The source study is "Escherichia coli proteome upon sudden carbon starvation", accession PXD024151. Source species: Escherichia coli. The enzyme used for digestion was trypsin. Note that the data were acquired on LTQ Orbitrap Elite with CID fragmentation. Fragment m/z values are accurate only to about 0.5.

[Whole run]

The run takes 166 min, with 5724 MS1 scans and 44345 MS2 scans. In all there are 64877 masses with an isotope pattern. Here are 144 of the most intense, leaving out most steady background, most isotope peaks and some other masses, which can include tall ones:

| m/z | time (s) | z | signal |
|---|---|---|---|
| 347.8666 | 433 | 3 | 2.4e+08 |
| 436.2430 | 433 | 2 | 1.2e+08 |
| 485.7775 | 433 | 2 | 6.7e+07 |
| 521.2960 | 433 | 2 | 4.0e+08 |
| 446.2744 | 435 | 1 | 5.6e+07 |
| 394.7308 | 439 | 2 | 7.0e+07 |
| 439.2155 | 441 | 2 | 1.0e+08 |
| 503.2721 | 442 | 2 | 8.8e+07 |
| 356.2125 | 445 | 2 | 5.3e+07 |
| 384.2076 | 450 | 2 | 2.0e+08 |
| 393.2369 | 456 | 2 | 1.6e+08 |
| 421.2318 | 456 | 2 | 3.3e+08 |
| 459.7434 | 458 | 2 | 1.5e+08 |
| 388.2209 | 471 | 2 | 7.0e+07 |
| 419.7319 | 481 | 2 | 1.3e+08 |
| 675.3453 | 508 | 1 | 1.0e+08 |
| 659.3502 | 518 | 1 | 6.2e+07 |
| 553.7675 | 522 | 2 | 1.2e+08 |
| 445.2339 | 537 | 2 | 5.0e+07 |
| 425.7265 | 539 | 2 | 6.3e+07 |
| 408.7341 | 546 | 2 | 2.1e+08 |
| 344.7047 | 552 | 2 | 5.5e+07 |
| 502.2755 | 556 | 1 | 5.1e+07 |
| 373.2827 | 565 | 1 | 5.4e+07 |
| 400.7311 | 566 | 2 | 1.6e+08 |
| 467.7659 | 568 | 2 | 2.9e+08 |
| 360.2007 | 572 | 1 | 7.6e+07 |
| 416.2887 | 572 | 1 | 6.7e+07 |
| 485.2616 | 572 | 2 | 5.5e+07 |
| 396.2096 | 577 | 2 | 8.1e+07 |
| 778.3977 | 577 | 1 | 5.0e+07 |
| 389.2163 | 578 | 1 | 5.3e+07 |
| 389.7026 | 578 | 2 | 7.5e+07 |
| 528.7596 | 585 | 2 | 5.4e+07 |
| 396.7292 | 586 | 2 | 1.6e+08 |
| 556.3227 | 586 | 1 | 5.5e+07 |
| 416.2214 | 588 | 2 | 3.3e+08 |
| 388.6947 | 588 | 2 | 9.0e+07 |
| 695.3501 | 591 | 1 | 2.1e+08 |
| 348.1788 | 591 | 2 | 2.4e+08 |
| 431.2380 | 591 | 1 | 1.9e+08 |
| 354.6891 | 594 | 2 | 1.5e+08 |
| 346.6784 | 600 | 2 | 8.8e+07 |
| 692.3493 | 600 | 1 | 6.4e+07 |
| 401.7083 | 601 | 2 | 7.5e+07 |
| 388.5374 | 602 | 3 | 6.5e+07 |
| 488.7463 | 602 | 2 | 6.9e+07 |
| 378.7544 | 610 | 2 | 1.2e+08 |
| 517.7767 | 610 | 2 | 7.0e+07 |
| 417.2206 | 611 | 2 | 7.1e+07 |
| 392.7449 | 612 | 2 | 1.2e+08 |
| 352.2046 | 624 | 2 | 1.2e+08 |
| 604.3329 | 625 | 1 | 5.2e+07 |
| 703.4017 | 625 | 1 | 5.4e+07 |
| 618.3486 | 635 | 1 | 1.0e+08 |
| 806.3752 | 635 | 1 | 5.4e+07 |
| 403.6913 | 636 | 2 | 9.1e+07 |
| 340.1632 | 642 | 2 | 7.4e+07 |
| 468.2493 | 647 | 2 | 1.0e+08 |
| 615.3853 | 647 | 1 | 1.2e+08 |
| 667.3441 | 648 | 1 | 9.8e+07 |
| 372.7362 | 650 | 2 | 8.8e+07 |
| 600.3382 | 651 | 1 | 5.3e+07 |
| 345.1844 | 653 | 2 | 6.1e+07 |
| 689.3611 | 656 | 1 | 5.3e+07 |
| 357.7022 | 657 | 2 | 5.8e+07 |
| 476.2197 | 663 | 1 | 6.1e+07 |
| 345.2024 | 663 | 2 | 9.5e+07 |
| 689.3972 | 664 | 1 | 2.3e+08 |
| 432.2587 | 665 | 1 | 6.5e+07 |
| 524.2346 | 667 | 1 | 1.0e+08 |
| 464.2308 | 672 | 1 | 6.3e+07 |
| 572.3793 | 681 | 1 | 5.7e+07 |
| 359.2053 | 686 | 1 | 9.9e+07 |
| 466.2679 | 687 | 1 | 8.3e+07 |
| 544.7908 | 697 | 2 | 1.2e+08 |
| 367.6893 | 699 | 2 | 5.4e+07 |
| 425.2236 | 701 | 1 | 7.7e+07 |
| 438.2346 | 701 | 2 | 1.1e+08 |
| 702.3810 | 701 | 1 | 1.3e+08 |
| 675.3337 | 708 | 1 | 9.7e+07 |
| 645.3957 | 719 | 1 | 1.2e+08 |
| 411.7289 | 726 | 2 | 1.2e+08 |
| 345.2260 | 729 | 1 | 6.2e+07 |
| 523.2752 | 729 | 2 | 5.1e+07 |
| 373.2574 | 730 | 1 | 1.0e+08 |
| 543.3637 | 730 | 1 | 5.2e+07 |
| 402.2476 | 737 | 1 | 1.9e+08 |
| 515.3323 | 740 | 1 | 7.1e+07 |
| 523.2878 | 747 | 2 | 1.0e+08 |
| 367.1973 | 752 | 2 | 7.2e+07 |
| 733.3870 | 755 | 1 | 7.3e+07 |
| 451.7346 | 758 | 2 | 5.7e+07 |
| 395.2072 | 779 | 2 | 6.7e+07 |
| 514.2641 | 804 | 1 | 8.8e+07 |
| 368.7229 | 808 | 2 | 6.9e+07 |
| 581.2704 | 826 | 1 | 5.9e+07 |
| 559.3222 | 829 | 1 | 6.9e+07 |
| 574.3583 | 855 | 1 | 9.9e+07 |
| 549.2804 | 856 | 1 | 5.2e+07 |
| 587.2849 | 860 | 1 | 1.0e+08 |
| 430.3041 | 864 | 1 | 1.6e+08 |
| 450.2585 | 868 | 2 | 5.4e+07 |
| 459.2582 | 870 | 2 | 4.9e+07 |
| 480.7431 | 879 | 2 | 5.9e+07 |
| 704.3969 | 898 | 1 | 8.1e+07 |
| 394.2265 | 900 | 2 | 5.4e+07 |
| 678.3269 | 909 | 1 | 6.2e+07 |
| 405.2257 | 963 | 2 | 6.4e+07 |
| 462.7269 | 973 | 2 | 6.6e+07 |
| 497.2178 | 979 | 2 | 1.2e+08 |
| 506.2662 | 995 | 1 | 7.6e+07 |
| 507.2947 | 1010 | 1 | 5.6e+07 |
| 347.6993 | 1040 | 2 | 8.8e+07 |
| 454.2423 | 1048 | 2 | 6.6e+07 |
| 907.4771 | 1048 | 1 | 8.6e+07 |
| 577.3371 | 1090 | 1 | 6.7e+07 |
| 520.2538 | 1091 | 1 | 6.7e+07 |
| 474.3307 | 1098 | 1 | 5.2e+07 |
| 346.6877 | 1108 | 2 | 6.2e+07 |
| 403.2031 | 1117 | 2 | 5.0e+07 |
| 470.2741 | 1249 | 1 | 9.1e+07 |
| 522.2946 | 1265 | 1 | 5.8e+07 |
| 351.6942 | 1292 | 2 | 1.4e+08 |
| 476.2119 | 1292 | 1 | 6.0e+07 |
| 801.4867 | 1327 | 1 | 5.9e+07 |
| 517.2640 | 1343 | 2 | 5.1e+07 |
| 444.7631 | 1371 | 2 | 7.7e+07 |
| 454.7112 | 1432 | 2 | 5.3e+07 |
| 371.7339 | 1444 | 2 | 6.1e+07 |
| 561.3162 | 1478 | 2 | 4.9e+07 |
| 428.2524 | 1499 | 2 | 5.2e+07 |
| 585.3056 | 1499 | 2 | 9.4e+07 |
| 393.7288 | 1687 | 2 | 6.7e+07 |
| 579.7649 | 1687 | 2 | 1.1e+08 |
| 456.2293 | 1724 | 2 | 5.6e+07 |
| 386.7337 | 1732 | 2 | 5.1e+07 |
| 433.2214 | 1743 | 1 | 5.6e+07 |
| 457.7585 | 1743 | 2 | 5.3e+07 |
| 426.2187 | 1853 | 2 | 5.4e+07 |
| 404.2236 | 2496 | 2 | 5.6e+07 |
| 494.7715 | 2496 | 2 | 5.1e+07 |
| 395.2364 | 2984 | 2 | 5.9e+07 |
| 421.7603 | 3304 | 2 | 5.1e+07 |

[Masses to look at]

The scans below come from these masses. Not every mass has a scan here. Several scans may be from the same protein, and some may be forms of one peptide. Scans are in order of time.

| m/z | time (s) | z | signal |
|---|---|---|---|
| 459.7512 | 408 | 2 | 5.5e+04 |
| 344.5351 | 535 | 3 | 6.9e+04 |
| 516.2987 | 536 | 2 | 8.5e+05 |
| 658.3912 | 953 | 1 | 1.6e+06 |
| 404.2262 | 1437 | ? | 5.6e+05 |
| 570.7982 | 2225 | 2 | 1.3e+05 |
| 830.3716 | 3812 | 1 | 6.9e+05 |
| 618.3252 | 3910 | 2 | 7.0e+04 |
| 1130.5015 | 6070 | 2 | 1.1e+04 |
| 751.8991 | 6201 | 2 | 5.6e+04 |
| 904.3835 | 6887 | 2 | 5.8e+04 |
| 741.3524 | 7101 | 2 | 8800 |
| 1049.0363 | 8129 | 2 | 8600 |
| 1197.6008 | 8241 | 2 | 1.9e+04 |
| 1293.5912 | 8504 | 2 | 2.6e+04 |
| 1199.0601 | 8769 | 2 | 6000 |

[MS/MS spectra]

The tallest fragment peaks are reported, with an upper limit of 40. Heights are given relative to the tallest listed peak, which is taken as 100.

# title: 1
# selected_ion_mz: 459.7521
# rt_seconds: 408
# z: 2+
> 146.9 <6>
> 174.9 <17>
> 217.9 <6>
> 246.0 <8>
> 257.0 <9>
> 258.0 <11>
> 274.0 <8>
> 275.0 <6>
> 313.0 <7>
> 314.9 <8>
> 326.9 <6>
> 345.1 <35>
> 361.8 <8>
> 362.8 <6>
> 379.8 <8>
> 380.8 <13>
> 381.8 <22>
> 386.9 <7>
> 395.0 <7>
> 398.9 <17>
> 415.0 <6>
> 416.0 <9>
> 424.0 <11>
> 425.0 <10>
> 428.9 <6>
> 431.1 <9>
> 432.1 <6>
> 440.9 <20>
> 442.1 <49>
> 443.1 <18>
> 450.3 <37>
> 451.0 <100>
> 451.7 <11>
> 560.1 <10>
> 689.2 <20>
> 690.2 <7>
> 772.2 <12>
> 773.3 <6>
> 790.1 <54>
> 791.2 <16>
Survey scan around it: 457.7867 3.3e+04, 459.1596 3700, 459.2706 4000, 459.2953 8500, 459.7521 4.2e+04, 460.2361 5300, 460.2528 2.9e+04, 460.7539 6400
Explained peaks: y_1 = 146.9, y_2 = 217.9, y_5 = 431.1, y_6 = 560.1, y_7 = 689.2, y_7^2 = 345.1, y_8 = 790.1, b_8 = 772.2, p-H2O^2 = 451.0, y_7 M+1 = 690.2, b_8 M+1 = 773.3, y_8 M+1 = 791.2
Candidate sequences:
- KTEEAAAAK [0.90]

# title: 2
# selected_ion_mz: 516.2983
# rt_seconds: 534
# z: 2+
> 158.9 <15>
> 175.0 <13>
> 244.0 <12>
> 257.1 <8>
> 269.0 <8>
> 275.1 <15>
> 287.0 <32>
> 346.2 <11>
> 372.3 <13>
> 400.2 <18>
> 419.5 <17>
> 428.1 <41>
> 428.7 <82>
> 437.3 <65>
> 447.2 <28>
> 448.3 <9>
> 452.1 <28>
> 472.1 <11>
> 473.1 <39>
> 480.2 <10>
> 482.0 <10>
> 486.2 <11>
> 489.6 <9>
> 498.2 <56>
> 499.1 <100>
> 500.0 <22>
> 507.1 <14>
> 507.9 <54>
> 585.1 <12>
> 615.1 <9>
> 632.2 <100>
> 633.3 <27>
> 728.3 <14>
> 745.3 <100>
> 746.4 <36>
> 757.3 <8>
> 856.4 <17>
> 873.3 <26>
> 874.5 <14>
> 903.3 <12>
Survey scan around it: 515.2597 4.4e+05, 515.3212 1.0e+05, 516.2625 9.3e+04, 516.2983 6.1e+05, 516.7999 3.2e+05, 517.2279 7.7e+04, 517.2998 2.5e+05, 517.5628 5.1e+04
Explained peaks: y_2 = 275.1, y_3 = 346.2, y_4 = 447.2, y_6 = 632.2, y_7 = 745.3, y_8 = 873.3, y_8^2 = 437.3, y_9^2 = 473.1, b_2 = 158.9, b_3 = 287.0, b_4 = 400.2, b_6 = 585.1, b_8 = 757.3, y_2-H2O = 257.1, y_7-NH3 = 728.3, y_8-NH3 = 856.4, b_3-H2O = 269.0, a_5 = 486.2, p-H2O^2 = 507.1, y_4 M+1 = 448.3, y_6 M+1 = 633.3, y_7 M+1 = 746.4
Candidate sequences:
- SAQLNATAKK [0.99]

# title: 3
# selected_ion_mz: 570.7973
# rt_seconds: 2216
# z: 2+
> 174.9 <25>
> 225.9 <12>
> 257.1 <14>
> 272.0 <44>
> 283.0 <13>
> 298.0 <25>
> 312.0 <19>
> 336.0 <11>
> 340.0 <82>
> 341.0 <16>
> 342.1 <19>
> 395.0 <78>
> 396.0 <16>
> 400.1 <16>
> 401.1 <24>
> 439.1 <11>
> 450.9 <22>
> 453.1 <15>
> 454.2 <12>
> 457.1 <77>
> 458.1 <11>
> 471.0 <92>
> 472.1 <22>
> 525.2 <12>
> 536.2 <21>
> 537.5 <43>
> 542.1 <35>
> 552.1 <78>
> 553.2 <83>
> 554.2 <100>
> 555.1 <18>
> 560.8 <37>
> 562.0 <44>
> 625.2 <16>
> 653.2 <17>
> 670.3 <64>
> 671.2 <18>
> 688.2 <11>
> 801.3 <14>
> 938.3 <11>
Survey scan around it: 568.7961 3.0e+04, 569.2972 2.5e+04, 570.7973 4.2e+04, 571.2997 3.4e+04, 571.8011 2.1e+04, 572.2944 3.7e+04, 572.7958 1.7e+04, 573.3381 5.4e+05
Explained peaks: y_1 = 174.9, y_2 = 272.0, y_3 = 400.1, y_4 = 457.1, y_6 = 670.3, y_7 = 801.3, y_7^2 = 401.1, b_3 = 340.0, b_4 = 471.0, y_4-H2O = 439.1, y_5-NH3 = 554.2, y_6-NH3 = 653.2, b_4-H2O = 453.1, b_5-H2O = 552.1, a_3 = 312.0, p-H2O^2 = 562.0, y_4 M+1 = 458.1, b_4 M+1 = 472.1, y_5-NH3 M+1 = 555.1, y_6 M+1 = 671.2
Candidate sequences:
- [Gln->pyro-Glu]-QEVMVNGKPR [0.99]

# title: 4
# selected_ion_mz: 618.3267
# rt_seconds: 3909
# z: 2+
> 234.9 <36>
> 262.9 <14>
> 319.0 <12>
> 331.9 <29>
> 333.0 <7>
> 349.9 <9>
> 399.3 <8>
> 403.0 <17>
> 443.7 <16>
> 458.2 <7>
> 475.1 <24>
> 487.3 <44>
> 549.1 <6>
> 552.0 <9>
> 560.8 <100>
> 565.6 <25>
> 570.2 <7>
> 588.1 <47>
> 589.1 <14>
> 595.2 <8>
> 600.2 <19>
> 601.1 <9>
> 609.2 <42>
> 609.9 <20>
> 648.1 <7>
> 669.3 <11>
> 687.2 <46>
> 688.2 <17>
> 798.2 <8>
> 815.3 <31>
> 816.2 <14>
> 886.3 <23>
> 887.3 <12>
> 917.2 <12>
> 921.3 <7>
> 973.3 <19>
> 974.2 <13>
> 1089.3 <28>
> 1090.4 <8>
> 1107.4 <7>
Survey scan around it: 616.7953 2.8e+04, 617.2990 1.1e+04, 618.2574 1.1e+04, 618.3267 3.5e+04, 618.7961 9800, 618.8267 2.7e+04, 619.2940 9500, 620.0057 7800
Explained peaks: y_3 = 319.0, y_4 = 475.1, y_5 = 588.1, y_6 = 687.2, y_7 = 815.3, y_8 = 886.3, y_8^2 = 443.7, y_9 = 973.3, y_9^2 = 487.3, y_10^2 = 560.8, b_2 = 262.9, b_3 = 349.9, b_5 = 549.1, b_6 = 648.1, b_8 = 917.2, b_10 = 1089.3, y_4-NH3 = 458.2, y_5-H2O = 570.2, y_6-H2O = 669.3, y_7-NH3 = 798.2, b_3-H2O = 331.9, b_4-H2O = 403.0, a_2 = 234.9, p-H2O^2 = 609.2, y_5 M+1 = 589.1, y_6 M+1 = 688.2, y_7 M+1 = 816.2, y_8 M+1 = 887.3, y_9 M+1 = 974.2, b_10 M+1 = 1090.4
Candidate sequences:
- DFSAQVLRGDK [0.99]

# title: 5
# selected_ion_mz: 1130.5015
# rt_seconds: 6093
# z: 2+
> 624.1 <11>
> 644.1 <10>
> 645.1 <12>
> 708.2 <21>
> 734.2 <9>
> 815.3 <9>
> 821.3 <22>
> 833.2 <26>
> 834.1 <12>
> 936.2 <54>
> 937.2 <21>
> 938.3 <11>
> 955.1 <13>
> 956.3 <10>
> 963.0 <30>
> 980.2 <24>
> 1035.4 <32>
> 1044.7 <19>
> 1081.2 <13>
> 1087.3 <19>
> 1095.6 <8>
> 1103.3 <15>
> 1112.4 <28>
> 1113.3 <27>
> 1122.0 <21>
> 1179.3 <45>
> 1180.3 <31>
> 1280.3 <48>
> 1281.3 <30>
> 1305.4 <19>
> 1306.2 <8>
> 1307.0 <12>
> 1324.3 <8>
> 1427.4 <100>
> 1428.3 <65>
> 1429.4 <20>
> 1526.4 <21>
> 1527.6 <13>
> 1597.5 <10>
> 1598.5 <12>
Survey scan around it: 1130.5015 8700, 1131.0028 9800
Explained peaks: y_6 = 708.2, y_7 = 821.3, y_8 = 936.2, y_9 = 1035.4, y_11 = 1179.3, y_12 = 1280.3, y_13 = 1427.4, y_14 = 1526.4, y_15 = 1597.5, y_18^2 = 963.0, b_7 = 734.2, b_8 = 833.2, b_9 = 980.2, b_10 = 1081.2, b_13 = 1324.3, b_6-H2O = 645.1, b_8 M+1 = 834.1, y_8 M+1 = 937.2, y_11 M+1 = 1180.3, y_12 M+1 = 1281.3, y_13 M+1 = 1428.3, y_15 M+1 = 1598.5
Candidate sequences:
- GDYPDDAVFTGSVDIM[Oxidation]QGNSR [0.99]

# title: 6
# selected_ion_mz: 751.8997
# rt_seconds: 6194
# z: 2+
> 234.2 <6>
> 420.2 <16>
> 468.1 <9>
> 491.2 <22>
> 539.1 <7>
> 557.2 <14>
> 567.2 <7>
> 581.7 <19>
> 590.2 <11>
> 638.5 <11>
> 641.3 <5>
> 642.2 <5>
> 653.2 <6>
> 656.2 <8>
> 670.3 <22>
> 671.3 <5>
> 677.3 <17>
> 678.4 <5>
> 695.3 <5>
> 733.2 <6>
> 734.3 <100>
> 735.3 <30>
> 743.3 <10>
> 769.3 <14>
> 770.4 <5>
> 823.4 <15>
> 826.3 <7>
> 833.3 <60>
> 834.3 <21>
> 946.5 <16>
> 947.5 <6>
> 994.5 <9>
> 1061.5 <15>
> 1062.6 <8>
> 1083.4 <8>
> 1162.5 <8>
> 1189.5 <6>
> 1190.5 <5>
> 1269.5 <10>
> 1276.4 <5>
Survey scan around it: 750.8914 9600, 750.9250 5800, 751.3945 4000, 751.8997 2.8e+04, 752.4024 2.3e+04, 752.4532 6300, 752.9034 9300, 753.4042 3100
Explained peaks: y_2 = 234.2, y_3 = 420.2, y_4 = 491.2, y_5 = 590.2, y_6 = 677.3, y_7 = 734.3, y_8 = 833.3, y_9 = 946.5, y_10 = 1061.5, y_11 = 1189.5, y_13^2 = 695.3, b_5 = 557.2, b_6 = 670.3, b_7 = 769.3, b_8 = 826.3, b_11 = 1083.4, b_12 = 1269.5, b_5-H2O = 539.1, b_6-NH3 = 653.2, b_10-H2O = 994.5, b_6 M+1 = 671.3, y_6 M+1 = 678.4, y_7 M+1 = 735.3, b_7 M+1 = 770.4, y_8 M+1 = 834.3, y_9 M+1 = 947.5, y_10 M+1 = 1062.6, y_11 M+1 = 1190.5
Candidate sequences:
- LAEQDIVGSVAWSK [0.99]

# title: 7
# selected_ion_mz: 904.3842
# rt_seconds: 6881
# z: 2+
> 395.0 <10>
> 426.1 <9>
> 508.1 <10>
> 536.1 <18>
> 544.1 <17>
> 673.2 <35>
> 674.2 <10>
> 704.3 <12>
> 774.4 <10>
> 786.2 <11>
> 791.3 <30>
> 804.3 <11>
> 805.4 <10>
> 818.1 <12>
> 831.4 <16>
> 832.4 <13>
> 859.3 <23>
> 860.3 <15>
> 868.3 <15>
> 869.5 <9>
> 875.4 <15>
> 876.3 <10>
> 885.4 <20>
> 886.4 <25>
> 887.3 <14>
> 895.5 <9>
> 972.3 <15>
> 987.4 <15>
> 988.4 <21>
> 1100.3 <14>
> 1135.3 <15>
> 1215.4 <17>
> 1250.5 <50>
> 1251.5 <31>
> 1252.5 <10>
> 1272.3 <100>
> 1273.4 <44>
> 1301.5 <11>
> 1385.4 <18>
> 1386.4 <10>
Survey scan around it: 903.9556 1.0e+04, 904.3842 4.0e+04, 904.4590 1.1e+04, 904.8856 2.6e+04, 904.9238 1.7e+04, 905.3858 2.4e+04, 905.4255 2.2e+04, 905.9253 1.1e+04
Explained peaks: y_4 = 544.1, y_5 = 673.2, y_6 = 786.2, y_8 = 972.3, y_9 = 1100.3, y_10 = 1215.4, y_11 = 1272.3, y_12 = 1385.4, b_5 = 536.1, b_11 = 1135.3, b_8-H2O = 818.1, a_4 = 395.0, a_5 = 508.1, p-H2O^2 = 895.5, y_5 M+1 = 674.2, y_11 M+1 = 1273.4, y_12 M+1 = 1386.4
Candidate sequences:
- GSDYIGDQDAIEYMCK [0.99]

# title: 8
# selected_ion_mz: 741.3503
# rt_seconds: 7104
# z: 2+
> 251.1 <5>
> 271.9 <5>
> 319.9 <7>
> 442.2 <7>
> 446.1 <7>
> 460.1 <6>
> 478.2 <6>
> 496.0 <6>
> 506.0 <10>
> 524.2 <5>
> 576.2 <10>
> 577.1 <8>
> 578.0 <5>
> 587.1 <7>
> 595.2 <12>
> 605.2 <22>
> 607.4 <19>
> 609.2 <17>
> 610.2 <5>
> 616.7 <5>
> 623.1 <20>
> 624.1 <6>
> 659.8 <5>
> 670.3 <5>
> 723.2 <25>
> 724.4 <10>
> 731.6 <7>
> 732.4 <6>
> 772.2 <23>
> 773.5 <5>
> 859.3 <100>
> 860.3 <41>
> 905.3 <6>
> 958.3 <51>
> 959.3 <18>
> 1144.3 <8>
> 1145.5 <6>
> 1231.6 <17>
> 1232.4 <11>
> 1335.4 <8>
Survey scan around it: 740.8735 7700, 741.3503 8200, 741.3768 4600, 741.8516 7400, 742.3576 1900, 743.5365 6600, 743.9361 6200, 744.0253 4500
Explained peaks: y_4 = 446.1, y_5 = 609.2, y_6 = 772.2, y_7 = 859.3, y_8 = 958.3, y_10 = 1231.6, y_10^2 = 616.7, y_11^2 = 659.8, b_2 = 251.1, b_4 = 524.2, b_5 = 623.1, b_11 = 1335.4, y_10-H2O^2 = 607.4, b_3-H2O = 319.9, b_4-H2O = 506.0, b_5-H2O = 605.2, a_4 = 496.0, a_5 = 595.2, y_5 M+1 = 610.2, b_5 M+1 = 624.1, y_7 M+1 = 860.3, y_8 M+1 = 959.3
Candidate sequences:
- YSSWVSYYEGIK [0.90]

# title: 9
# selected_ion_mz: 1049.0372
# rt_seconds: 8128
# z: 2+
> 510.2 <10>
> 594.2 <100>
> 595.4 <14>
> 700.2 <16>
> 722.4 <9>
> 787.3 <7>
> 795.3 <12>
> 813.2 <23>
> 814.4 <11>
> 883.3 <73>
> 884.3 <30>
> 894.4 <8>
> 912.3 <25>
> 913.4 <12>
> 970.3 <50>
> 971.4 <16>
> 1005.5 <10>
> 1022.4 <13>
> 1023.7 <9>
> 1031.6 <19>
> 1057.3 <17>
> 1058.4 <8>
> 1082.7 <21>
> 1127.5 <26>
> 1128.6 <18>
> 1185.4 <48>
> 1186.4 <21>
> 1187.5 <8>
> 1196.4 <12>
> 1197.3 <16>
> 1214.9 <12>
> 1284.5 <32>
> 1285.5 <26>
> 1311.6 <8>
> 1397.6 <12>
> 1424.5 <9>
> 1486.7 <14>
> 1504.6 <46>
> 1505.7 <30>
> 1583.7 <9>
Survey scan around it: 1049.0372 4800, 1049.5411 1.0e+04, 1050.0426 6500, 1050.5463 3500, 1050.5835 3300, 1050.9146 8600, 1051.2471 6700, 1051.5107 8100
Explained peaks: y_4 = 510.2, y_7 = 883.3, y_8 = 970.3, y_9 = 1057.3, y_10 = 1185.4, y_11 = 1284.5, y_12 = 1397.6, y_14 = 1583.7, b_7 = 700.2, b_8 = 813.2, b_9 = 912.3, b_11 = 1127.5, b_13 = 1311.6, b_8-H2O = 795.3, b_9-H2O = 894.4, b_10-H2O = 1022.4, b_12-H2O = 1196.4, b_8 M+1 = 814.4, y_7 M+1 = 884.3, b_9 M+1 = 913.4, y_8 M+1 = 971.4, y_9 M+1 = 1058.4, b_11 M+1 = 1128.6, y_10 M+1 = 1186.4, y_11 M+1 = 1285.5
Candidate sequences:
- ASELLGEIVQSSPEFTYAR [0.99]

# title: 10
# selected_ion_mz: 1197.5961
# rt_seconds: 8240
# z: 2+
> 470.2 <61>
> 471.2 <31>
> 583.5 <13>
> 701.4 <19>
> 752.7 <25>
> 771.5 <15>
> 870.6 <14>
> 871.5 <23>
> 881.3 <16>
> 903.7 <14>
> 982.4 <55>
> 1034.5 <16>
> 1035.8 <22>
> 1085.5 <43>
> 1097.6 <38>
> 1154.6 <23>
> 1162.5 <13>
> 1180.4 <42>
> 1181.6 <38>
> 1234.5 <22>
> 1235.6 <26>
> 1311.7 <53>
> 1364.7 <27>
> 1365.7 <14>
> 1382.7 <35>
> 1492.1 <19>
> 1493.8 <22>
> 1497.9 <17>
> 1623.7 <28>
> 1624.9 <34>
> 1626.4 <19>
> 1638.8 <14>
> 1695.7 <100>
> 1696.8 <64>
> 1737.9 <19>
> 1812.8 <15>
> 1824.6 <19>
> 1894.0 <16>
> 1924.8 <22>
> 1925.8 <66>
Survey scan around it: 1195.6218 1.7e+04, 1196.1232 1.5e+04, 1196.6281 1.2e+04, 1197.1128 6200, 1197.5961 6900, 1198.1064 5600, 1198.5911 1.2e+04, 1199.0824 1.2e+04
Explained peaks: y_4 = 470.2, y_5 = 583.5, y_8 = 870.6, y_11 = 1235.6, y_12 = 1364.7, y_14 = 1623.7, y_18^2 = 1034.5, y_20^2 = 1162.5, b_7 = 771.5, b_17 = 1924.8, y_12 M+1 = 1365.7, y_14 M+1 = 1624.9
Candidate sequences:
- AQQAMQLMQESN[Deamidated]YTDALPLLK [0.45]

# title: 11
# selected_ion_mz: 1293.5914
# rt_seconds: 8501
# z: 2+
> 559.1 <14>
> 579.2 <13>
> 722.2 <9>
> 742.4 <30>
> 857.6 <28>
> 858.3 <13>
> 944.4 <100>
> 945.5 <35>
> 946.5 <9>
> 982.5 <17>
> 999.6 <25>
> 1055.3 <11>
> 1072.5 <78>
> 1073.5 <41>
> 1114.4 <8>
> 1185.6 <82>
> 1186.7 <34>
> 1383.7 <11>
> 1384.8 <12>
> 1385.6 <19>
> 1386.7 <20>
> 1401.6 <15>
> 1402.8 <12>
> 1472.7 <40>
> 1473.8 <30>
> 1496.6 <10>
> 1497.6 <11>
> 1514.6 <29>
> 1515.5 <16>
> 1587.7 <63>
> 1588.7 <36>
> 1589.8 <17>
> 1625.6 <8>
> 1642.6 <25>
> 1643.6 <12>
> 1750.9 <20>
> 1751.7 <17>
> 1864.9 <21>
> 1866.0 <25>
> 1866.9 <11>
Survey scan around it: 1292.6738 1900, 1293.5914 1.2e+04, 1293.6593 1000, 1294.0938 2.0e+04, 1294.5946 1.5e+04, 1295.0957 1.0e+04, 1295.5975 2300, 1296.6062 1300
Explained peaks: y_5 = 579.2, y_6 = 742.4, y_8 = 944.4, y_9 = 1072.5, y_10 = 1185.6, y_12 = 1385.6, y_13 = 1472.7, y_14 = 1587.7, y_15 = 1750.9, y_16 = 1864.9, b_5 = 559.1, b_6 = 722.2, b_9 = 1114.4, b_12 = 1401.6, b_13 = 1514.6, b_14 = 1642.6, b_13-H2O = 1496.6, b_13-NH3 = 1497.6, b_14-NH3 = 1625.6, y_8 M+1 = 945.5, y_9 M+1 = 1073.5, y_10 M+1 = 1186.7, y_12 M+1 = 1386.7, y_13 M+1 = 1473.8, b_13 M+1 = 1515.5, y_14 M+1 = 1588.7, b_14 M+1 = 1643.6, y_15 M+1 = 1751.7, y_16 M+1 = 1866.0
Candidate sequences:
- DQSDIYNYDSSLLQSDYSGLFR [0.99]

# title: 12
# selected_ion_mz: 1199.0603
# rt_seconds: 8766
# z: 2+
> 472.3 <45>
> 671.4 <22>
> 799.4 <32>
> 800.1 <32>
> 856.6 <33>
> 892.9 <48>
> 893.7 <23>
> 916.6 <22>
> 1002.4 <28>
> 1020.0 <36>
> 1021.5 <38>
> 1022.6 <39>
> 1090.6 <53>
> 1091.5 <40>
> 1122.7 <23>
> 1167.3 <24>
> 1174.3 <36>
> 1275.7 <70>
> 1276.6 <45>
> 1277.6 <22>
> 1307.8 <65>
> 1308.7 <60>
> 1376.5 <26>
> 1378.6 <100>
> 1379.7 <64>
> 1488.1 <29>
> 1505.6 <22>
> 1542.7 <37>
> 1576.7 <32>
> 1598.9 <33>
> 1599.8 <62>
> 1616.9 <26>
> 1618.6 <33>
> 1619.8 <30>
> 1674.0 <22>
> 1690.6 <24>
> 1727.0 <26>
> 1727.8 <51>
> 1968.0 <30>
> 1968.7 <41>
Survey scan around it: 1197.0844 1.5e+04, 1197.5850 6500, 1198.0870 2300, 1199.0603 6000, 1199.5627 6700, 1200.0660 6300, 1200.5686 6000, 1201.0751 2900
Explained peaks: y_9 = 1021.5, y_10 = 1122.7, y_12 = 1307.8, y_13 = 1378.6, y_15 = 1598.9, y_15^2 = 800.1, y_16 = 1727.0, b_6 = 671.4, b_7 = 799.4, b_8 = 856.6, b_10 = 1090.6, b_12 = 1275.7, b_13 = 1376.5, b_14 = 1505.6, b_15 = 1618.6, b_18 = 1968.0, b_4-NH3 = 472.3, b_9-NH3 = 1002.4, b_10 M+1 = 1091.5, b_12 M+1 = 1276.6, y_12 M+1 = 1308.7, y_13 M+1 = 1379.7
Candidate sequences:
- C[Carbamidomethyl]QEAAQ[Ammonia-loss]QGYANATELADYLVAK [0.35]
- C[Carbamidomethyl]Q[Ammonia-loss]EAAQQGYANATELADYLVAK [0.35]
- C[Carbamidomethyl]QEAAQQ[Ammonia-loss]GYANATELADYLVAK [0.05]

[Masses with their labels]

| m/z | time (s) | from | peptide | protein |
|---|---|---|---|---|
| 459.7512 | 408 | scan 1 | KTEEAAAAK | uup |
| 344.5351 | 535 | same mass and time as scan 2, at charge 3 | SAQLNATAKK | rlmB |
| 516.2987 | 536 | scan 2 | SAQLNATAKK | rlmB |
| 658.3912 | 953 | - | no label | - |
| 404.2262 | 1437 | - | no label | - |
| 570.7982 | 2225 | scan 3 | [Gln->pyro-Glu]-QEVMVNGKPR | uup |
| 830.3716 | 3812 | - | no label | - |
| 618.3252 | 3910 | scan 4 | DFSAQVLRGDK | uup |
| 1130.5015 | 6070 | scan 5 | GDYPDDAVFTGSVDIM[Oxidation]QGNSR | lptD |
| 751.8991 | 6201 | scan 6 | LAEQDIVGSVAWSK | argH |
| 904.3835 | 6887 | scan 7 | GSDYIGDQDAIEYMCK | sdhA |
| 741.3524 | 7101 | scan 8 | YSSWVSYYEGIK | mdoH |
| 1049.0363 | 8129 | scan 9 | ASELLGEIVQSSPEFTYAR | cadC |
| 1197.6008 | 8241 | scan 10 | AQQAMQLMQESN[Deamidated]YTDALPLLK (only a guess) | cnoX, if the peptide is right |
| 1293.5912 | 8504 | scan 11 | DQSDIYNYDSSLLQSDYSGLFR | lptD |
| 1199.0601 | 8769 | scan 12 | C[Carbamidomethyl]QEAAQ[Ammonia-loss]QGYANATELADYLVAK (only a guess) | argH, if the peptide is right |

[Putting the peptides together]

- Scans 1, 3 and 4: 3 peptides of ATP-binding protein Uup (uup, P43672). These scans cover residues 337-347, 409-418 and 543-551 of its 635 residues.
- Scans 5 and 11: 2 peptides of LPS-assembly protein LptD (lptD, P31554). These scans cover residues 61-81 and 521-542 of its 784 residues.